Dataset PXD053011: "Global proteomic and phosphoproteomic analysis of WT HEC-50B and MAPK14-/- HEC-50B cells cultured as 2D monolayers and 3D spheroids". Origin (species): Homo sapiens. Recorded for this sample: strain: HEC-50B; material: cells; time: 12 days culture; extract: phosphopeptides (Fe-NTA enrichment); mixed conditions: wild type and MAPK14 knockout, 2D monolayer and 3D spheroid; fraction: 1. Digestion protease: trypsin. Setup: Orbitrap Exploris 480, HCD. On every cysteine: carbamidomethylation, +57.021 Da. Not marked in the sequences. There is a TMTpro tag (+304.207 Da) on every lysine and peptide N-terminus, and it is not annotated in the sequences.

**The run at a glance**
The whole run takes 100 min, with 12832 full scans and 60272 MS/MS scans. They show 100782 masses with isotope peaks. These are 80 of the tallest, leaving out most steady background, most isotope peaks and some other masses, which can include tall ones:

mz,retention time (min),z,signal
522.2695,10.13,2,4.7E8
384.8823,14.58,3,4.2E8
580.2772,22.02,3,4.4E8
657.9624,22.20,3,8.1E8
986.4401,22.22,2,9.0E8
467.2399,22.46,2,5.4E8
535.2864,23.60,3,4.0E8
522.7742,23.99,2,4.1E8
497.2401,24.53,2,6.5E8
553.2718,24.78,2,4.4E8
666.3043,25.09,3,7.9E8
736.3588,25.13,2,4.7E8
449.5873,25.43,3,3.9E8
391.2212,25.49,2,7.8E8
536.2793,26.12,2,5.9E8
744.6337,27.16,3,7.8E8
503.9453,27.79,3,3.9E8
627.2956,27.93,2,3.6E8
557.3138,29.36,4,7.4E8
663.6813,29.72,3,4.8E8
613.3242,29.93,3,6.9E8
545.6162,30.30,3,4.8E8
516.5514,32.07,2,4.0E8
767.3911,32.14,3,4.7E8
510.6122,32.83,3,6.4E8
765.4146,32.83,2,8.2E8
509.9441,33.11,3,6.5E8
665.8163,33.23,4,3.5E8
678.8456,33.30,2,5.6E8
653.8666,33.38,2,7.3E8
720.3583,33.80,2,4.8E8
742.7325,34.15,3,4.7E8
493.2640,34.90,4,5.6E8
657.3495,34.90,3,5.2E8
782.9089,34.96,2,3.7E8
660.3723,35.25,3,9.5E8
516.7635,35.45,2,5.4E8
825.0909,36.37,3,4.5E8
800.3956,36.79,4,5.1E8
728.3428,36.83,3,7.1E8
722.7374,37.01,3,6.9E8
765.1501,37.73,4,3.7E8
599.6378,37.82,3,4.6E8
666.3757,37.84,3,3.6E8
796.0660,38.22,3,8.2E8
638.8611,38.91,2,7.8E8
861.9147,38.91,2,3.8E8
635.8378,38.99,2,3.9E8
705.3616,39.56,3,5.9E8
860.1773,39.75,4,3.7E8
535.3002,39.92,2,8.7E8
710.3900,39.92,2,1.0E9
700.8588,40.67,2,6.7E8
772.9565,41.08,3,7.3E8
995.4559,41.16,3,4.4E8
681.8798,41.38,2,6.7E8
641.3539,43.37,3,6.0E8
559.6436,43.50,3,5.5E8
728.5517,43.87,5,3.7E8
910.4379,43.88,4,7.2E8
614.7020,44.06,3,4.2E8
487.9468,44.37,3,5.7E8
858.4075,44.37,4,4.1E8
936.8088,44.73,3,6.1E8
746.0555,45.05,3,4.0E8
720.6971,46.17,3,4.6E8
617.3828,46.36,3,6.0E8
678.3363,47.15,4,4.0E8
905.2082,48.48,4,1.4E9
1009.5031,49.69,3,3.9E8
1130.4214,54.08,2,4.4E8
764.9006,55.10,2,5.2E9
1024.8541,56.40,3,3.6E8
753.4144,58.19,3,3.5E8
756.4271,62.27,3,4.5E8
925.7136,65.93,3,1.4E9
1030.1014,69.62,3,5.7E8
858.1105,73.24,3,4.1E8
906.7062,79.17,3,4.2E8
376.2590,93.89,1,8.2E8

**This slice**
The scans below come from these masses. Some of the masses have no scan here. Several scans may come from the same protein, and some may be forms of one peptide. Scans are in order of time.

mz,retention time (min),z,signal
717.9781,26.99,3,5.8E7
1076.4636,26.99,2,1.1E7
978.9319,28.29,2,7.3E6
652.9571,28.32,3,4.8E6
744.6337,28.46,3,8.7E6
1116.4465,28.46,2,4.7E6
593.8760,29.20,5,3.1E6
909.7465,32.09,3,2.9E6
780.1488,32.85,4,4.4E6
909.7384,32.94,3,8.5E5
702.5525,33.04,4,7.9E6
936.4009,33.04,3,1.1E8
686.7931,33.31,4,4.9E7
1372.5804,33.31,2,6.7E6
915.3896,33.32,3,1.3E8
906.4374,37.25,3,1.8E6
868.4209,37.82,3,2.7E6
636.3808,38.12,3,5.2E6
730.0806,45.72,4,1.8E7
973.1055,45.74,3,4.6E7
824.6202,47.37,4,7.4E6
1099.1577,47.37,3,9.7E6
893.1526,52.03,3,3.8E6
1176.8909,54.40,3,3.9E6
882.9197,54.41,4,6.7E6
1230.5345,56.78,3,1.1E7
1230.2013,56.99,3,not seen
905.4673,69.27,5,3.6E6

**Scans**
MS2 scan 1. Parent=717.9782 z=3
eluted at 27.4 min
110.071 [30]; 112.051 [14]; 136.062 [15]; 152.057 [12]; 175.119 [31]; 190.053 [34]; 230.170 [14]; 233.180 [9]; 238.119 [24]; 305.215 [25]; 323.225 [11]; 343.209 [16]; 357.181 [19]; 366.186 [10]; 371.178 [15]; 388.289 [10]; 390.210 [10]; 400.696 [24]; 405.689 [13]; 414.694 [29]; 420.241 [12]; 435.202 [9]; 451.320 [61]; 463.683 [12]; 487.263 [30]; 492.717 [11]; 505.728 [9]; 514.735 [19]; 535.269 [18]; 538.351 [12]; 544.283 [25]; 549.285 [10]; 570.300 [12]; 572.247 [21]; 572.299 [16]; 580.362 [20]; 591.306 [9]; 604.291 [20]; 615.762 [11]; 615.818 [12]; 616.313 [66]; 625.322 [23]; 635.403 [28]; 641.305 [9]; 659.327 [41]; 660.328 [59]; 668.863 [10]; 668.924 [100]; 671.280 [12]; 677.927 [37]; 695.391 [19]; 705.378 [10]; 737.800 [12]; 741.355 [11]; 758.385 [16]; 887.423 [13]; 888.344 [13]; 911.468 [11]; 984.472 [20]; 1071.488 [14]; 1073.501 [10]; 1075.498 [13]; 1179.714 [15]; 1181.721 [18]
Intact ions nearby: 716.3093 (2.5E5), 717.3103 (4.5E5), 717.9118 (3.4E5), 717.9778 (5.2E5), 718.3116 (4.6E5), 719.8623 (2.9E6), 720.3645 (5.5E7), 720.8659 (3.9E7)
Top candidate: DDS[Phospho]HSAEDSEDEK (near certain, 98%)
Annotated peaks:
- y1, 451.320
- imm. H, 110.071
- b5-H3PO4^2+, 414.694
- intact tag, 305.215
- b8-H3PO4^2+, 572.247
- y2, 580.362
- b3-H3PO4, 604.291
- y3, 695.391
- b7-H3PO4^2+, 514.735
- b2, 535.269
- b4-H3PO4^2+, 371.178
- b1, 420.241
- b5^2+, 463.683
- b11-H3PO4^2+, 737.800
- b4-H3PO4, 741.355
- b9-H3PO4^2+, 615.762
- y5, 911.468

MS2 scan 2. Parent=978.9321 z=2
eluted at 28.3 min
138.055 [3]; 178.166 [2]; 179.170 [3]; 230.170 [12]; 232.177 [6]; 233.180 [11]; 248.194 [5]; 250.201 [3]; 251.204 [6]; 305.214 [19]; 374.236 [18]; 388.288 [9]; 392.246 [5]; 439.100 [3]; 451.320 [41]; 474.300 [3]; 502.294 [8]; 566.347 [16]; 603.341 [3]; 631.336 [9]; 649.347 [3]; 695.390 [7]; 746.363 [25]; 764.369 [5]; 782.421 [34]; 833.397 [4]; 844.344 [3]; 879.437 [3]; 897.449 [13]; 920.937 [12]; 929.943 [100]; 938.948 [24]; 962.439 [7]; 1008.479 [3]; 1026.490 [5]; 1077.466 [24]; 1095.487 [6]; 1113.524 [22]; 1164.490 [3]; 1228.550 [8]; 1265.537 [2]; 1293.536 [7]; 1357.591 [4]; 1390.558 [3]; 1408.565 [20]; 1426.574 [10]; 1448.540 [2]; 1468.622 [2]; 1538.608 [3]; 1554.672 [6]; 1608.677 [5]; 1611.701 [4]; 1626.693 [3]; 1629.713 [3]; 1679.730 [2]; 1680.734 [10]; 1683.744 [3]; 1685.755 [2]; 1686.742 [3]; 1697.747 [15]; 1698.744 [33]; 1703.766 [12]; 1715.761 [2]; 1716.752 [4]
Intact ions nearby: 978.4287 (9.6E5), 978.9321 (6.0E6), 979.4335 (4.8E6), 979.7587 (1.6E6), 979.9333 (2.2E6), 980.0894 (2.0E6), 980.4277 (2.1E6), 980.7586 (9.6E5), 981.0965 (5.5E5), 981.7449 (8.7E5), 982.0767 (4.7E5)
Top candidate: S[Phospho]QEDSEDSEDK (near certain, 99%)
Annotated peaks:
- precursor-H3PO4^2+, 929.943
- y1, 451.320
- y4, 782.421
- b4-H3PO4, 746.363
- b7-H3PO4, 1077.466
- y7, 1113.524
- b10-H3PO4, 1408.565
- intact tag, 305.214
- y2, 566.347
- y5, 897.449
- b3-H3PO4, 631.336
- b2-H3PO4, 502.294
- y8, 1228.550
- b6-H3PO4, 962.439
- y3, 695.390
- b9-H3PO4, 1293.536
- y6, 1026.490
- b5-H3PO4, 833.397
- y9, 1357.591
- b4, 844.344
- b8-H3PO4, 1164.490
- y5-H2O, 879.437
- y6-H2O, 1008.479
- y10-NH3, 1468.622

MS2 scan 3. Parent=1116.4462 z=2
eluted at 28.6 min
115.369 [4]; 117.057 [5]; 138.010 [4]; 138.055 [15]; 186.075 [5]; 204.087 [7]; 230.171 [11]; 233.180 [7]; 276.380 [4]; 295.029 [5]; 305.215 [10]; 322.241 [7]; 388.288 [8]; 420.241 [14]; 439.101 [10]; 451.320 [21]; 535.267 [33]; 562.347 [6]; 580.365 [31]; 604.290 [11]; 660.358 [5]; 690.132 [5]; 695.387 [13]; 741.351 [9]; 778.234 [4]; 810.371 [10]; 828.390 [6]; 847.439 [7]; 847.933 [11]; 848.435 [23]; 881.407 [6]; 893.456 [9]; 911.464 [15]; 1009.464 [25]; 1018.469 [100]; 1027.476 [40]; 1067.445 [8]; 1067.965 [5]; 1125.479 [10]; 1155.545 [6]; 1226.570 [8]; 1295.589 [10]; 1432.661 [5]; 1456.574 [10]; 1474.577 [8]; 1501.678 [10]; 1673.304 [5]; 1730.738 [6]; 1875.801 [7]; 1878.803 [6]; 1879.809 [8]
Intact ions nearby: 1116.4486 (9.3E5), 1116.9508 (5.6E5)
Compared with scan 1, the neutral mass is about 79.97 Da heavier. Recurring here: that scan's b1, b2, y1, y2, y3 and y5.
Top candidate: DDS[Phospho]HS[Phospho]AEDSEDEK (near certain, 99%)
Annotated peaks:
- b2, 535.267
- y2, 580.365
- y6-NH3, 1009.464
- y1, 451.320
- y5, 911.464
- b1, 420.241
- y3, 695.387
- b3-H3PO4, 604.290
- y9-H3PO4, 1295.589
- intact tag, 305.215
- b4-H3PO4, 741.351
- y5-H2O, 893.456
- y8, 1226.570
- y2-H2O, 562.347
- y10-H3PO4, 1432.661

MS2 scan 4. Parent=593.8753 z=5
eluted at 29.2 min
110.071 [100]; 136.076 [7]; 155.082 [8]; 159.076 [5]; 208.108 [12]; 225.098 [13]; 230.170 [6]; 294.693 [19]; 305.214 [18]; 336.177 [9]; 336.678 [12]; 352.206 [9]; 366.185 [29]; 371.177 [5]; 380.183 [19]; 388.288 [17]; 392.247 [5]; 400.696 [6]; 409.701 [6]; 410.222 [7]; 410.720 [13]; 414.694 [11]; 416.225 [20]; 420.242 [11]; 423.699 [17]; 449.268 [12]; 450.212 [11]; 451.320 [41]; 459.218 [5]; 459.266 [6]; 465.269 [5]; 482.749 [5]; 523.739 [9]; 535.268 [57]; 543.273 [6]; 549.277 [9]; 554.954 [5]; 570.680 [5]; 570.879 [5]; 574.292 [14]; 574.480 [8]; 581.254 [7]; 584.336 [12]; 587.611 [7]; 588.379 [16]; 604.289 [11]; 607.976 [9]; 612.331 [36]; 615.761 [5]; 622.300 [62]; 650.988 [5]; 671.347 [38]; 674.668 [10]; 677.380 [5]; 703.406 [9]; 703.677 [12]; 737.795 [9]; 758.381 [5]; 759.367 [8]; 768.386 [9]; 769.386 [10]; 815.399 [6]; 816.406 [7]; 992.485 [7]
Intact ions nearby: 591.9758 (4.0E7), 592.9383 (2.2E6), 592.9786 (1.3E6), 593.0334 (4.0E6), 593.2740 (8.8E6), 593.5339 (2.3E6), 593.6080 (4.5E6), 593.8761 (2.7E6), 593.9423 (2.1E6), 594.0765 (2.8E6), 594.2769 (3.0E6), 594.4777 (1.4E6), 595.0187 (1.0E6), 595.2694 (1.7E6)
Against scan 3, the neutral mass is about 733.46 Da heavier. Recurring here: that scan's b1, b2 and y1.
Top candidate: DDSHSAEDS[Phospho]EDEKEDHK (very likely, 95%)
Annotated peaks:
- imm. H, 110.071
- b3, 622.300
- b2, 535.268
- y1, 451.320
- b4^2+, 380.183
- y2^2+, 294.693
- intact tag, 305.214
- b5^2+, 423.699
- y2, 588.379
- int(SH), 225.098
- b3-H2O, 604.289
- b5-H2O^2+, 414.694
- b1, 420.242
- b6-H2O^2+, 450.212
- y3^2+, 352.206
- b7^2+, 523.739
- y3, 703.406
- b11-H3PO4^2+, 737.795
- b4, 759.367
- b8^2+, 581.254
- b4-H2O^2+, 371.177
- int(DEK), 677.380
- y6^3+, 465.269
- b6^2+, 459.218
- a1, 392.247
- b9-H3PO4^2+, 615.761
- int(SA), 159.076

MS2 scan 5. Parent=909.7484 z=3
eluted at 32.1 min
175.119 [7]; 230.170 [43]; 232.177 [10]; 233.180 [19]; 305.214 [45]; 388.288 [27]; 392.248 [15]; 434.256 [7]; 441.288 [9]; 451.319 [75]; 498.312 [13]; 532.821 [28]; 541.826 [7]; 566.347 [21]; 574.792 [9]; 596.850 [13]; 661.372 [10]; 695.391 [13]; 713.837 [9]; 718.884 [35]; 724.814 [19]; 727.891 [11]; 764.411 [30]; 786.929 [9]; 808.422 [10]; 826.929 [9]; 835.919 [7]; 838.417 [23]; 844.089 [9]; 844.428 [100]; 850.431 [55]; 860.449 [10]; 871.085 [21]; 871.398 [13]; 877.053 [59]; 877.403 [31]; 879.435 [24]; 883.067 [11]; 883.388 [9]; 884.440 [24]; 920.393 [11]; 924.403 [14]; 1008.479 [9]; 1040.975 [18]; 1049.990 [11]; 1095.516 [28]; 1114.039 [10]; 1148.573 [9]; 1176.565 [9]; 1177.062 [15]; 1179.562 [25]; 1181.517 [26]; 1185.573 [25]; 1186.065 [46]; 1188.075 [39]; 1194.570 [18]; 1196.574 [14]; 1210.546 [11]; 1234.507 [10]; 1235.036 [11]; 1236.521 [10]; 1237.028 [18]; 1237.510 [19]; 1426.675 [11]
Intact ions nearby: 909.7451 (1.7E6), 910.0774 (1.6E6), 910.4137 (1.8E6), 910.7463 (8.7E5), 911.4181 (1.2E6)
Against scan 2, the neutral mass is about 770.37 Da heavier. The peaks in common include scan 2's y1, y2 and y3.
Top candidate: SGKNS[Phospho]QEDSEDS[Phospho]EDK (near certain, 99%)
Annotated peaks:
- y1, 451.319
- intact tag, 305.214
- b8-H3PO4^2+, 718.884
- y4-H3PO4, 764.411
- y7-H3PO4, 1095.516
- b5-H3PO4^2+, 532.821
- b11-H3PO4^2+, 884.440
- y5-H3PO4, 879.435
- y2, 566.347
- b1, 392.248
- y3, 695.391
- b6-H3PO4^2+, 596.850
- b4^2+, 498.312
- y8-H3PO4, 1210.546
- b7-H3PO4^2+, 661.372
- b3^2+, 441.288
- y6-H3PO4, 1008.479
- b10-H3PO4^2+, 826.929

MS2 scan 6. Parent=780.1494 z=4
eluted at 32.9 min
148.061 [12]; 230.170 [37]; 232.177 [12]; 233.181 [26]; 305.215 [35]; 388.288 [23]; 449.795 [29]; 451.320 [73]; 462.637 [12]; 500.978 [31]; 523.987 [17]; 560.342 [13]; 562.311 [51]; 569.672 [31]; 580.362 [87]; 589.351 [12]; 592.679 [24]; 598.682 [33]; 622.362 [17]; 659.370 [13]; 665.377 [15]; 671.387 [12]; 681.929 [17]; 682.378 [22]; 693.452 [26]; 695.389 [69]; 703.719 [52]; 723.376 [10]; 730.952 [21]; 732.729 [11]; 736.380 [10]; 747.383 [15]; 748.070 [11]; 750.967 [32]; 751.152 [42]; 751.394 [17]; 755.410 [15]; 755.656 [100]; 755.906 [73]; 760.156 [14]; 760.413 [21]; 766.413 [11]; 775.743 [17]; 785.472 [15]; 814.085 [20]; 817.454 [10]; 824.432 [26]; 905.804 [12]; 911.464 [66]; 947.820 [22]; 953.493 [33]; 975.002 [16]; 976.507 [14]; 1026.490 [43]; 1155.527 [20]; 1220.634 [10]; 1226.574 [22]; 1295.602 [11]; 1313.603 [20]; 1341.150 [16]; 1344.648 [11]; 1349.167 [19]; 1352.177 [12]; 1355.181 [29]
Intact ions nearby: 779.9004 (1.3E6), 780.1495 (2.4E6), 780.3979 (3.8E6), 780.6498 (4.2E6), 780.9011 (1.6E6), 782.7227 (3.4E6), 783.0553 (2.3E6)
Compared with scan 3, this peptide measures about 885.69 Da heavier. Recurring here: that scan's y1, y2, y3, y5 and y8.
Top candidate: TKKDDS[Phospho]HSAEDSEDEK (very likely, 85%); alternatively TKKDDSHS[Phospho]AEDSEDEK (long shot, 10%)
Annotated peaks for the first candidate:
- precursor-H3PO4^4+, 755.656
- y2, 580.362
- y1, 451.320
- precursor-H3PO4^4+ 13C, 755.906
- y3, 695.389
- y5, 911.464
- y6, 1026.490
- intact tag, 305.215
- b5^2+, 750.967
- b5^3+, 500.978
- y4, 824.432
- b4^2+, 693.452
- y8, 1226.574
- y7, 1155.527
- y9, 1313.603
- b6-H3PO4^2+, 785.472
- b4^3+, 462.637
- y9-H2O, 1295.602
- b14-H3PO4^2+, 1220.634
- b11^3+, 736.380

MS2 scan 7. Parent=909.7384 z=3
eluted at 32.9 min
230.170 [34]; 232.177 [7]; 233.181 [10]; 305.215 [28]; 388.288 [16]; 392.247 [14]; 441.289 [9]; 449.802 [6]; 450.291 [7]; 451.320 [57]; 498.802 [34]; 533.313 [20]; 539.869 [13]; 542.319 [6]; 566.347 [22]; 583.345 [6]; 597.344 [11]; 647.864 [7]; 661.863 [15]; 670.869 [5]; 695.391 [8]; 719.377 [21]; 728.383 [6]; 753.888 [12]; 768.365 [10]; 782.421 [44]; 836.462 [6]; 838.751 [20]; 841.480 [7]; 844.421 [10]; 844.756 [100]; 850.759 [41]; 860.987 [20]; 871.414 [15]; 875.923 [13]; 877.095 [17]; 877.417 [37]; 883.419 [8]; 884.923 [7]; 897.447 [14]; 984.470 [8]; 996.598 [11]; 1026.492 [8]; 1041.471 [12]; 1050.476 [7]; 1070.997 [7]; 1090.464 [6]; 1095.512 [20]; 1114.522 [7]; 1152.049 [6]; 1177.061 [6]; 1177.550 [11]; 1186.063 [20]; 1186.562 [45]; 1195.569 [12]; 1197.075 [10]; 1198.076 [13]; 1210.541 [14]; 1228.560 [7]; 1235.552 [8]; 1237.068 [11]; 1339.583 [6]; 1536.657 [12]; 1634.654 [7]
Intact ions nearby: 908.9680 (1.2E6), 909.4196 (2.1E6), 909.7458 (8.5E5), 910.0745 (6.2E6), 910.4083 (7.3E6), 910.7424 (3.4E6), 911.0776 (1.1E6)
The same precursor as scan 5. A modification may sit on another residue here, which would move the fragments between the two sites. Recurring here: that scan's b1, b3^2+, y1, y2 and y3.
Top candidate: SGKNS[Phospho]QEDS[Phospho]EDSEDK (very likely, 90%)
Annotated peaks:
- y1, 451.320
- y4, 782.421
- intact tag, 305.215
- y2, 566.347
- y7-H3PO4, 1095.512
- precursor-H3PO4^3+, 877.095
- y8-H3PO4, 1210.541
- b1, 392.247
- y5, 897.447
- b3^2+, 441.289
- y3, 695.391
- y6, 1026.492
- y9-H3PO4, 1339.583

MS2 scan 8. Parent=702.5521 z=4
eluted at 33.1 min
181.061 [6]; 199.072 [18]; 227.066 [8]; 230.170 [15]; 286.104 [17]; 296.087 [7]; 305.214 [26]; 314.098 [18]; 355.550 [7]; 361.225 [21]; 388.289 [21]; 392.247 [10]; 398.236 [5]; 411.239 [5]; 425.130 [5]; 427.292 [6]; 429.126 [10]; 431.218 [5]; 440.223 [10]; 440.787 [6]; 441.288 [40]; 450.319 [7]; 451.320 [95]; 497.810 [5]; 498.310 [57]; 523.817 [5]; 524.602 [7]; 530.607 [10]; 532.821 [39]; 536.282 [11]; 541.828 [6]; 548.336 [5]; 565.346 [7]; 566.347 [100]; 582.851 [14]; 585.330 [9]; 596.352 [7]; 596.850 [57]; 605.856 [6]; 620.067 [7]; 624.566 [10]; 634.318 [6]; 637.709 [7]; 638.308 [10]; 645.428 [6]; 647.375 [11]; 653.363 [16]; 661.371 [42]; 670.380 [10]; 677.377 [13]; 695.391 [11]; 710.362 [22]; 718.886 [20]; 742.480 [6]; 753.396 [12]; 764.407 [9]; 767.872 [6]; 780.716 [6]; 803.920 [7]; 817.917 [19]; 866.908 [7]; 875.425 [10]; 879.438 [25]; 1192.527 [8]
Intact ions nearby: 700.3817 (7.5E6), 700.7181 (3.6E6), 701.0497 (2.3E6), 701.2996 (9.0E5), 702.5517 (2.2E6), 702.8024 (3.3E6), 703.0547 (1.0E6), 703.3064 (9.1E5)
Compared with scan 5, the neutral mass is about 79.96 Da heavier. The peaks in common include scan 5's b1, b3^2+, b4^2+, y1, y2 and y3.
Top candidate: SGKNS[Phospho]QEDS[Phospho]EDS[Phospho]EDK (near certain, 98%)
Annotated peaks:
- y2, 566.347
- y1, 451.320
- b6-H3PO4^2+, 596.850
- b4^2+, 498.310
- b7-H3PO4^2+, 661.371
- b3^2+, 441.288
- b5-H3PO4^2+, 532.821
- intact tag, 305.214
- y5-H3PO4, 879.438
- b7^2+, 710.362
- b8-H3PO4^2+, 718.886
- y3-H2O, 677.377
- y3, 695.391
- b1, 392.247
- y5-H3PO4^2+, 440.223
- y4-H3PO4, 764.407
- b10-H3PO4^2+, 866.908
- b8^2+, 767.872
- y2-H2O, 548.336

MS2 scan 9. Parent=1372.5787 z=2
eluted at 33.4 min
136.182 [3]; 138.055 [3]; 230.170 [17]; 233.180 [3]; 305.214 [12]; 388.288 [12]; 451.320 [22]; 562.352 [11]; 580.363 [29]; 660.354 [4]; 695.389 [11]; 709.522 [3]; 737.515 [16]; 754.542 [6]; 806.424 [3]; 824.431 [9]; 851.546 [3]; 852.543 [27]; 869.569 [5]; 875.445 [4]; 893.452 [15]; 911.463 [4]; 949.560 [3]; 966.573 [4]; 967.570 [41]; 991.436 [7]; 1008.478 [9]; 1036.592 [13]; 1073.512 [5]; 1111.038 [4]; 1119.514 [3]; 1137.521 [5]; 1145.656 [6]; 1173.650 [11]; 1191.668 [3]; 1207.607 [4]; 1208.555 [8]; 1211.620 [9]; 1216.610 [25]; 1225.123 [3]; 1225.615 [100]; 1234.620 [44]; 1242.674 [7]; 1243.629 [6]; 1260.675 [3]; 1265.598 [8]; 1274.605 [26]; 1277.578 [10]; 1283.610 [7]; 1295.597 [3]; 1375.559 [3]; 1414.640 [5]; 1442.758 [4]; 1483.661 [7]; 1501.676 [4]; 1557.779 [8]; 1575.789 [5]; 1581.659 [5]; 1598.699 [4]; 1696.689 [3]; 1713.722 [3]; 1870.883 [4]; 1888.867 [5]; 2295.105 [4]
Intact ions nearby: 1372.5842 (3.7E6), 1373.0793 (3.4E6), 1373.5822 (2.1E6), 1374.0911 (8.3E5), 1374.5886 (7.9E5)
Compared with scan 6, this peptide measures about 373.43 Da lighter. The peaks in common include that scan's y1, y2, y3 and y4.
Top candidate: KDDS[Phospho]HS[Phospho]AEDS[Phospho]EDEK (very likely, 95%)
Annotated peaks:
- b3, 967.570
- y2, 580.363
- b2, 852.543
- y1, 451.320
- b1, 737.515
- y5-H3PO4, 893.452
- b4-H3PO4, 1036.592
- intact tag, 305.214
- b5-H3PO4, 1173.650
- y2-H2O, 562.352
- y3, 695.389
- y6-H3PO4, 1008.478
- y4, 824.431
- y8-H3PO4, 1208.555
- y5, 991.436
- y7-H3PO4, 1137.521
- y4-H2O, 806.424
- y9-H3PO4, 1375.559
- a1, 709.522
- b3-H2O, 949.560

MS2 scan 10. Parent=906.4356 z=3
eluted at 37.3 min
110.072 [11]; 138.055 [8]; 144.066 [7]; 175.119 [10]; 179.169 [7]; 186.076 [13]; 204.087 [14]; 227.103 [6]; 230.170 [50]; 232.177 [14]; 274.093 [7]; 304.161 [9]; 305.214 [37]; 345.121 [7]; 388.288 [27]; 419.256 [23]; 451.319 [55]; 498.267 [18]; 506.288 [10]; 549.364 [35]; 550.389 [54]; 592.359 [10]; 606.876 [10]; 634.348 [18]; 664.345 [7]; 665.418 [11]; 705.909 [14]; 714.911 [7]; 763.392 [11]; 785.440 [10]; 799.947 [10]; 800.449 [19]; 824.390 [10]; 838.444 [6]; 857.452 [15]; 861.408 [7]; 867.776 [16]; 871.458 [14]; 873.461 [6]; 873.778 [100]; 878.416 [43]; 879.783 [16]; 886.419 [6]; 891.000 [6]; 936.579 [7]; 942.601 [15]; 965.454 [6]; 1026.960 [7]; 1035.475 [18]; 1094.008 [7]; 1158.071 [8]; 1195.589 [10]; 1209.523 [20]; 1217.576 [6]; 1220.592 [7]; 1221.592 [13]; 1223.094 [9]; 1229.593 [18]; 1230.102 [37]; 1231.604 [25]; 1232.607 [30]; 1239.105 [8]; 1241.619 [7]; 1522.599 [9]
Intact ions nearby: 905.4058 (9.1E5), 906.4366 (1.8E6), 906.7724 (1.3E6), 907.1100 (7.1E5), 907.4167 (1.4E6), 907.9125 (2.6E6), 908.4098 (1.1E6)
Top candidate: NSQEDSEDS[Phospho]EDKDVK (near certain, 98%)
Annotated peaks:
- precursor-H3PO4^3+, 873.778
- y1, 451.319
- y2, 550.389
- b5, 878.416
- intact tag, 305.214
- y4^2+, 549.364
- b1, 419.256
- b8, 1209.523
- b13-H3PO4^2+, 1035.475
- b3, 634.348
- y10-H3PO4^2+, 871.458
- y7-H3PO4^2+, 705.909
- b4, 763.392
- y3, 665.418
- y5^2+, 606.876
- b2, 506.288
- b11-H3PO4, 1522.599
- b12^2+, 1026.960
- b6, 965.454

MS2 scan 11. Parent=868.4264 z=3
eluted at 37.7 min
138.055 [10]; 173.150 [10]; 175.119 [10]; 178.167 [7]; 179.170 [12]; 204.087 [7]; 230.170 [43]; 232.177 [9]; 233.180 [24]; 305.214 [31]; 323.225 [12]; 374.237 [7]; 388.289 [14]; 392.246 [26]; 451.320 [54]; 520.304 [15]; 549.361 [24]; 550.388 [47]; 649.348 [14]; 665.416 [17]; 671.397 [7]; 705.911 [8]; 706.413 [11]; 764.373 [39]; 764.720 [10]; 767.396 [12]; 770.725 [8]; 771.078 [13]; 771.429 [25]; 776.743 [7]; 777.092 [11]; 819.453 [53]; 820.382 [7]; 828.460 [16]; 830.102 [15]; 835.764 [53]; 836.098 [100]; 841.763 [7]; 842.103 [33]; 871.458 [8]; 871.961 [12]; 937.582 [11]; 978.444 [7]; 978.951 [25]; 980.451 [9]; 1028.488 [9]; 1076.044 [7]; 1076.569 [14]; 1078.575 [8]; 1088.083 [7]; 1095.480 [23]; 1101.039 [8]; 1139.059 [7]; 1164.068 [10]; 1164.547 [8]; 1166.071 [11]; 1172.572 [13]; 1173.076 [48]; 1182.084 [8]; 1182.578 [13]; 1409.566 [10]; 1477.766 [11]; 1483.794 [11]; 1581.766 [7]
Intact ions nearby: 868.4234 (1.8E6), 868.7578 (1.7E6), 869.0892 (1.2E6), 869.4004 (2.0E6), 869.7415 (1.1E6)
Against scan 10, this peptide measures about 114.03 Da lighter. The peaks in common include scan 10's y1, y2, y3 and y4^2+. Shifted by that mass: that scan's b5 to 764.373 (b4 here), b8 to 1095.480 (b7 here).
Top candidate: SQEDSEDS[Phospho]EDKDVK (near certain, 99%)
Annotated peaks:
- precursor-H3PO4^3+ 13C, 836.098
- y1, 451.320
- precursor-H3PO4^3+, 835.764
- y2, 550.388
- b4, 764.373
- intact tag, 305.214
- b1, 392.246
- y4^2+, 549.361
- b7, 1095.480
- y3, 665.416
- b2, 520.304
- b3, 649.348
- y10-H3PO4^2+ 13C, 871.961
- y7-H3PO4^2+ 13C, 706.413
- b6, 980.451
- y7-H3PO4^2+, 705.911
- y10-H3PO4^2+, 871.458
- b12-H3PO4^2+, 978.444
- y6^2+, 671.397

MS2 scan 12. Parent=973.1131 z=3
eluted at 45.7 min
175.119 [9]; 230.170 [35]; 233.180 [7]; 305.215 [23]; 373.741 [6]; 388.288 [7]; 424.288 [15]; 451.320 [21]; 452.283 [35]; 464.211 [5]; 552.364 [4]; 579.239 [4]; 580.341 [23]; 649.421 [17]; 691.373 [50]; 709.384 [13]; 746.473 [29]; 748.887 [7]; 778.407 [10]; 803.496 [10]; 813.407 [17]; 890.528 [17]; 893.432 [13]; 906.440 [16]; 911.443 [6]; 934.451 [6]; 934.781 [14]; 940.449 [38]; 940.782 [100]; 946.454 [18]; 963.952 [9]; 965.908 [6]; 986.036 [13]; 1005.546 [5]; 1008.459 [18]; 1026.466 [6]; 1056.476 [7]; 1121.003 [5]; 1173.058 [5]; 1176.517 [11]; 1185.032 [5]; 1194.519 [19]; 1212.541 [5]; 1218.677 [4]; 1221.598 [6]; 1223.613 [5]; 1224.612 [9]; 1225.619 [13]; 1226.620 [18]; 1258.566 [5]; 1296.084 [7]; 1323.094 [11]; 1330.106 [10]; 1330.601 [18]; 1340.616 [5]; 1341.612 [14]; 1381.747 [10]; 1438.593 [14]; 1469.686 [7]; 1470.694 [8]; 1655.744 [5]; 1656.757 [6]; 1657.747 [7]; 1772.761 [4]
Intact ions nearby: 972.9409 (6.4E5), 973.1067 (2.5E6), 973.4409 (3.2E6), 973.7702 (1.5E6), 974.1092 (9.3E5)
Top candidate: FQES[Phospho]DDADEDYGRDSGPPTK (very likely, 90%)
Annotated peaks:
- precursor-H3PO4^3+ 13C, 940.782
- y10^2+, 691.373
- precursor-H3PO4^3+, 940.449
- b1, 452.283
- y4, 746.473
- b2, 580.341
- intact tag, 305.215
- y1, 451.320
- b8-H3PO4, 1194.519
- b6-H3PO4, 1008.459
- y3, 649.421
- y12^2+, 813.407
- y6, 890.528
- y14^2+, 906.440
- a1, 424.288
- b10-H3PO4, 1438.593
- b3, 709.384
- b5-H3PO4, 893.432
- y5, 803.496
- y10, 1381.747
- b4-H3PO4, 778.407
- y15^2+, 963.952
- y11^2+, 748.887
- y4^2+, 373.741
- y7, 1005.546
- y2, 552.364
- y9, 1218.677

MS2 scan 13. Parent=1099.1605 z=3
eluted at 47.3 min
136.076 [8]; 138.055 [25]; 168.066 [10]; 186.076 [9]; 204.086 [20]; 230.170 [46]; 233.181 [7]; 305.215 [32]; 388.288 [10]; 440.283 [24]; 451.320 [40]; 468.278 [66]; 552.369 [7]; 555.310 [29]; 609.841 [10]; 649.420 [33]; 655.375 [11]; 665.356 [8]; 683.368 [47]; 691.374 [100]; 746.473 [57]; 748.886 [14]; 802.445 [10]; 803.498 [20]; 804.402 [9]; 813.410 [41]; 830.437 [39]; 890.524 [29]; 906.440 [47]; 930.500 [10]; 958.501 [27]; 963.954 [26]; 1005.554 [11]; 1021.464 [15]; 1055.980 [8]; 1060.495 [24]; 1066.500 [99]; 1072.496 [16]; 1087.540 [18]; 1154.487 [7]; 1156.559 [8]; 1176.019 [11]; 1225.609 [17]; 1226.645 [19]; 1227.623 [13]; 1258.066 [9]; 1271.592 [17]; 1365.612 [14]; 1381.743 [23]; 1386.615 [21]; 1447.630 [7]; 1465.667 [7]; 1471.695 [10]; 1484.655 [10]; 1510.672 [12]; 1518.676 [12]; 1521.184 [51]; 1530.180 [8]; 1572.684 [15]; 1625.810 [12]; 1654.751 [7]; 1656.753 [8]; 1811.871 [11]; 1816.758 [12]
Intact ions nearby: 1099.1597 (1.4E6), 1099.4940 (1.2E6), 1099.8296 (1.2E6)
Against scan 12, the neutral mass is about 378.14 Da heavier. Shared peaks include scan 12's y6, y7, y10, y10^2+, y11^2+, y12^2+, y14^2+ and y15^2+. Shifted by that mass: scan 12's b1 to 830.437 (b4 here), b2 to 958.501 (b5 here), b3 to 1087.540 (b6 here).
Top candidate: YSQFQES[Phospho]DDADEDYGRDSGPPTK (near certain, 99%)
Annotated peaks:
- y10^2+, 691.374
- precursor-H3PO4^3+, 1066.500
- b1, 468.278
- y4, 746.473
- y14^2+, 906.440
- b3, 683.368
- y12^2+, 813.410
- y1, 451.320
- b4, 830.437
- y3, 649.420
- intact tag, 305.215
- b2, 555.310
- y6, 890.524
- b5, 958.501
- y15^2+, 963.954
- a1, 440.283
- y10, 1381.743
- b9-H3PO4, 1386.615
- y5, 803.498
- b6, 1087.540
- b8-H3PO4, 1271.592
- y16^2+, 1021.464
- b11-H3PO4, 1572.684
- y22-H3PO4^2+, 1365.612
- y11^2+, 748.886
- y12, 1625.810
- b13-H3PO4, 1816.758
- y7, 1005.554
- a3, 655.375
- y14, 1811.871
- a4, 802.445
- a5, 930.500
- y9^2+, 609.841
- y12-H2O^2+, 804.402
- y20-H3PO4^2+, 1258.066
- imm. Y, 136.076
- y17-H3PO4^2+, 1055.980
- b7-H3PO4, 1156.559
- b3-H2O, 665.356
- b17-H3PO4^2+, 1154.487
- y2, 552.369

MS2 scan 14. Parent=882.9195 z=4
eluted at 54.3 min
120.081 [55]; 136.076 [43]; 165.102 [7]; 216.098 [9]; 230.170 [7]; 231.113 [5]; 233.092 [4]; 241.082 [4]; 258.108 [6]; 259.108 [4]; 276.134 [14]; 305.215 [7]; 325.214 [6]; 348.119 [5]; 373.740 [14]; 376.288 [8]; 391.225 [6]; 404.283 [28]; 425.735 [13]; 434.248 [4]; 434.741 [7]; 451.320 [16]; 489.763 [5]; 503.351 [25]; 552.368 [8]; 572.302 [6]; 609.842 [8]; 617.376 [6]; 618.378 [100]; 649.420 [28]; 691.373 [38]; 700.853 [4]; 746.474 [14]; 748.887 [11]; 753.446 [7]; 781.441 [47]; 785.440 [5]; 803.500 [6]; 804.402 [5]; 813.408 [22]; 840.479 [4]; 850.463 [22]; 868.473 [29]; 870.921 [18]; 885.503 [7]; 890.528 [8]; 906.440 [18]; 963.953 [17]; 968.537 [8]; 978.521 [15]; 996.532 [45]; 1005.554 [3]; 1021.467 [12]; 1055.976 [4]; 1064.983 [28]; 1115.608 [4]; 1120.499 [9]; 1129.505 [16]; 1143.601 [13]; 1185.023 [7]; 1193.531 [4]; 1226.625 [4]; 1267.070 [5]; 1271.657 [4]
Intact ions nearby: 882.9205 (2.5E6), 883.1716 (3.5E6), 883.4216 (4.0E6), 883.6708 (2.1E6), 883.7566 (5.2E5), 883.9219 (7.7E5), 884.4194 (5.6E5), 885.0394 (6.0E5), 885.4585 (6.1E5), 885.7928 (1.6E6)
Against scan 13, the neutral mass is about 233.19 Da heavier. Shared peaks include scan 13's y7, y9^2+, y10^2+, y11^2+, y12^2+, y14^2+, y15^2+ and y16^2+.
Top candidate: VVDYSQFQESDDADEDYGRDSGPPTK (near certain, 99%)
Annotated peaks:
- b3, 618.378
- imm. F, 120.081
- b4, 781.441
- b6, 996.532
- imm. Y, 136.076
- y10^2+, 691.373
- b5, 868.473
- y3, 649.420
- b1, 404.283
- y17^2+, 1064.983
- b2, 503.351
- b5-H2O, 850.463
- y12^2+, 813.408
- y13^2+, 870.921
- y14^2+, 906.440
- y15^2+, 963.953
- y18^2+, 1129.505
- y1, 451.320
- b6-H2O, 978.521
- y4^2+, 373.740
- int(QF), 276.134
- y4, 746.474
- b7, 1143.601
- y16^2+, 1021.467
- y11^2+, 748.887
- y18-H2O^2+, 1120.499
- int(SQ), 216.098
- y9^2+, 609.842
- y2, 552.368
- a6, 968.537
- y6, 890.528
- a1, 376.288
- intact tag, 305.215
- a4, 753.446
- y19-NH3^2+, 1185.023
- y3^2+, 325.214
- int(QE), 258.108
- y5, 803.500
- y12-H2O^2+, 804.402
- y20^2+, 1267.070
- a7, 1115.608
- b8, 1271.657
- a5, 840.479
- y17-H2O^2+, 1055.976
- y19^2+, 1193.531
- y7, 1005.554

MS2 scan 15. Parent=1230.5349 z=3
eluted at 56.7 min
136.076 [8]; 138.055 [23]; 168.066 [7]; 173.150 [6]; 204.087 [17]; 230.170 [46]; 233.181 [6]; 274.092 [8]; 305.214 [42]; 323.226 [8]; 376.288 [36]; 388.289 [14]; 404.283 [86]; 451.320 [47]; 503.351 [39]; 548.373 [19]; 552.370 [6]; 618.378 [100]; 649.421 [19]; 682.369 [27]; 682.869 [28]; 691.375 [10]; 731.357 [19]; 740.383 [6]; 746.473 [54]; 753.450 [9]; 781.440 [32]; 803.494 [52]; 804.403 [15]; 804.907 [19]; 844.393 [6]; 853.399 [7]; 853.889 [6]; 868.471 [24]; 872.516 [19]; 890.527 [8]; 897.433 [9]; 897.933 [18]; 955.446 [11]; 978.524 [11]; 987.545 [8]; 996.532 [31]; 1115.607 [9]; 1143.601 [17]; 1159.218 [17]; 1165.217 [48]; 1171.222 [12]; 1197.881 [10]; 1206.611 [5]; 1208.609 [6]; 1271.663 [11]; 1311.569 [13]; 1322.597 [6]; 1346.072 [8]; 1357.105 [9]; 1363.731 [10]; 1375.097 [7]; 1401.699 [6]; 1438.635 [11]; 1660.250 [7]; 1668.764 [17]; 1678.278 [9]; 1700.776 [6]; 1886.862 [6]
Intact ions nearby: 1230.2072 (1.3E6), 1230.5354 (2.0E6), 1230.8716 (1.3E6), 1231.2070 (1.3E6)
Top candidate: VVDYSQFQES[Phospho]DDADEDYGRDS[Phospho]GPPTK with an M+1 precursor (near certain, 99%)
Annotated peaks:
- b3, 618.378
- b1, 404.283
- y4, 746.473
- y5, 803.494
- y1, 451.320
- intact tag, 305.214
- b2, 503.351
- a1, 376.288
- b4, 781.440
- b6, 996.532
- y10-H3PO4^2+ 13C, 682.869
- y10-H3PO4^2+, 682.369
- b5, 868.471
- y10^2+, 731.357
- y6-H3PO4, 872.516
- y12-H3PO4^2+ 13C, 804.907
- y3, 649.421
- y14-H3PO4^2+ 13C, 897.933
- b7, 1143.601
- y12-H3PO4^2+, 804.403
- b8, 1271.663
- b6-H2O, 978.524
- y10-H3PO4, 1363.731
- a7, 1115.607
- y14-H3PO4^2+, 897.433
- a4, 753.450
- y7-H3PO4, 987.545
- imm. Y, 136.076
- y12^2+, 853.399
- y12-H2O^2+, 844.393
- y2, 552.370

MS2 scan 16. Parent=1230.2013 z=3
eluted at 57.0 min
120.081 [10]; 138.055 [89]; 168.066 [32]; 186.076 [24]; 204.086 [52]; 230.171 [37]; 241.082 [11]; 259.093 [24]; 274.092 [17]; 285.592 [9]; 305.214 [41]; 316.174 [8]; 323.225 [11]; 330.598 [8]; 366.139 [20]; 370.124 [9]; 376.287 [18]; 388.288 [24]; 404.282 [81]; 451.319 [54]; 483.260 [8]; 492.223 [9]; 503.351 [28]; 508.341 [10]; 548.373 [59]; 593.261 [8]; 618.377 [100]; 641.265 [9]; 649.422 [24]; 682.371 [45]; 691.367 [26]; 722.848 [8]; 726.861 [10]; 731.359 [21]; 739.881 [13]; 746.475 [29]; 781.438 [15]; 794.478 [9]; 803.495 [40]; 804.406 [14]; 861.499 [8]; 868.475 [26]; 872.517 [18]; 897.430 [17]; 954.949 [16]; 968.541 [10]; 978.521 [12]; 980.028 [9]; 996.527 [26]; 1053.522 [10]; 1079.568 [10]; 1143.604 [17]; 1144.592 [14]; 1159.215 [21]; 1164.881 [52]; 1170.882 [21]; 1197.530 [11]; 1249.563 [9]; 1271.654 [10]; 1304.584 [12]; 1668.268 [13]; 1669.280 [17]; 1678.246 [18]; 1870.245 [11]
Relative to scan 14, the neutral mass is about 159.93 Da heavier. Recurring here: scan 14's b5, b6, b7, b8, y1, y3, y4 and y5.
Top candidate: VVDYSQFQES[Phospho]DDADEDYGRDS[Phospho]GPPTK (near certain, 99%)
Annotated peaks:
- b3, 618.377
- b1, 404.282
- y1, 451.319
- y10-H3PO4^2+, 682.371
- intact tag, 305.214
- y5, 803.495
- y4, 746.475
- b2, 503.351
- b6, 996.527
- b5, 868.475
- y3, 649.422
- y10^2+, 731.359
- a1, 376.287
- y6-H3PO4, 872.517
- y14-H3PO4^2+, 897.430
- b7, 1143.604
- y15-H3PO4^2+, 954.949
- b4, 781.438
- y12-H3PO4^2+, 804.406
- y11-H3PO4^2+, 739.881
- b6-H2O, 978.521
- precursor-H3PO4^3+, 1197.530
- b8, 1271.654
- imm. F, 120.081
- a6, 968.541
- int(DYGR), 492.223
- y10-NH3^2+, 722.848

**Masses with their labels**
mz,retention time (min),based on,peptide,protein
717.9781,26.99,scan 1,DDS[Phospho]HSAEDSEDEK,NUCKS1
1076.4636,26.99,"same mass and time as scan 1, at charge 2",DDS[Phospho]HSAEDSEDEK,NUCKS1
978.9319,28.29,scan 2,S[Phospho]QEDSEDSEDK,NUCKS1
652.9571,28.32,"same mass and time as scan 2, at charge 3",S[Phospho]QEDSEDSEDK,NUCKS1
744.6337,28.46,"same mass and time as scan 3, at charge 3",DDS[Phospho]HS[Phospho]AEDSEDEK,NUCKS1
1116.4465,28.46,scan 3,DDS[Phospho]HS[Phospho]AEDSEDEK,NUCKS1
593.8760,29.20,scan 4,DDSHSAEDS[Phospho]EDEKEDHK,NUCKS1
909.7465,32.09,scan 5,SGKNS[Phospho]QEDSEDS[Phospho]EDK,NUCKS1
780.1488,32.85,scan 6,TKKDDS[Phospho]HSAEDSEDEK (site uncertain),NUCKS1
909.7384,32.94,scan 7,SGKNS[Phospho]QEDS[Phospho]EDSEDK,NUCKS1
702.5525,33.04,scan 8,SGKNS[Phospho]QEDS[Phospho]EDS[Phospho]EDK,NUCKS1
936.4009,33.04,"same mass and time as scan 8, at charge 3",SGKNS[Phospho]QEDS[Phospho]EDS[Phospho]EDK,NUCKS1
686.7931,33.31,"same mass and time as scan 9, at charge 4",KDDS[Phospho]HS[Phospho]AEDS[Phospho]EDEK,NUCKS1
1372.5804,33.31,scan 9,KDDS[Phospho]HS[Phospho]AEDS[Phospho]EDEK,NUCKS1
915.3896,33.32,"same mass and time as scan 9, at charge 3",KDDS[Phospho]HS[Phospho]AEDS[Phospho]EDEK,NUCKS1
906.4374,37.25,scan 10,NSQEDSEDS[Phospho]EDKDVK,NUCKS1
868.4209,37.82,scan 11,SQEDSEDS[Phospho]EDKDVK,NUCKS1
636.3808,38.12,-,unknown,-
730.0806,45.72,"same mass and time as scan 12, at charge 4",FQES[Phospho]DDADEDYGRDSGPPTK,NUCKS1
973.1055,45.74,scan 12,FQES[Phospho]DDADEDYGRDSGPPTK,NUCKS1
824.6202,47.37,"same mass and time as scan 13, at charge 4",YSQFQES[Phospho]DDADEDYGRDSGPPTK,NUCKS1
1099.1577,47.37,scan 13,YSQFQES[Phospho]DDADEDYGRDSGPPTK,NUCKS1
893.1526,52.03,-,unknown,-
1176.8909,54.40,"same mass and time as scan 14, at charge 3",VVDYSQFQESDDADEDYGRDSGPPTK,NUCKS1
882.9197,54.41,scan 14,VVDYSQFQESDDADEDYGRDSGPPTK,NUCKS1
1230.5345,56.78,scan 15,VVDYSQFQES[Phospho]DDADEDYGRDS[Phospho]GPPTK with an M+1 precursor,NUCKS1
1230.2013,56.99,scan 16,VVDYSQFQES[Phospho]DDADEDYGRDS[Phospho]GPPTK,NUCKS1
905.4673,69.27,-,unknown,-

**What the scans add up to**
- Scans 1, 2, 3, 4, 5, 6, 7, 8, 9, 10, 11, 12, 13, 14, 15 and 16: 11 peptides of Nuclear ubiquitous casein and cyclin-dependent kinase substrate 1 (NUCKS1, Q9H1E3). These scans cover residues 10-35 and 50-87 of its 243 residues.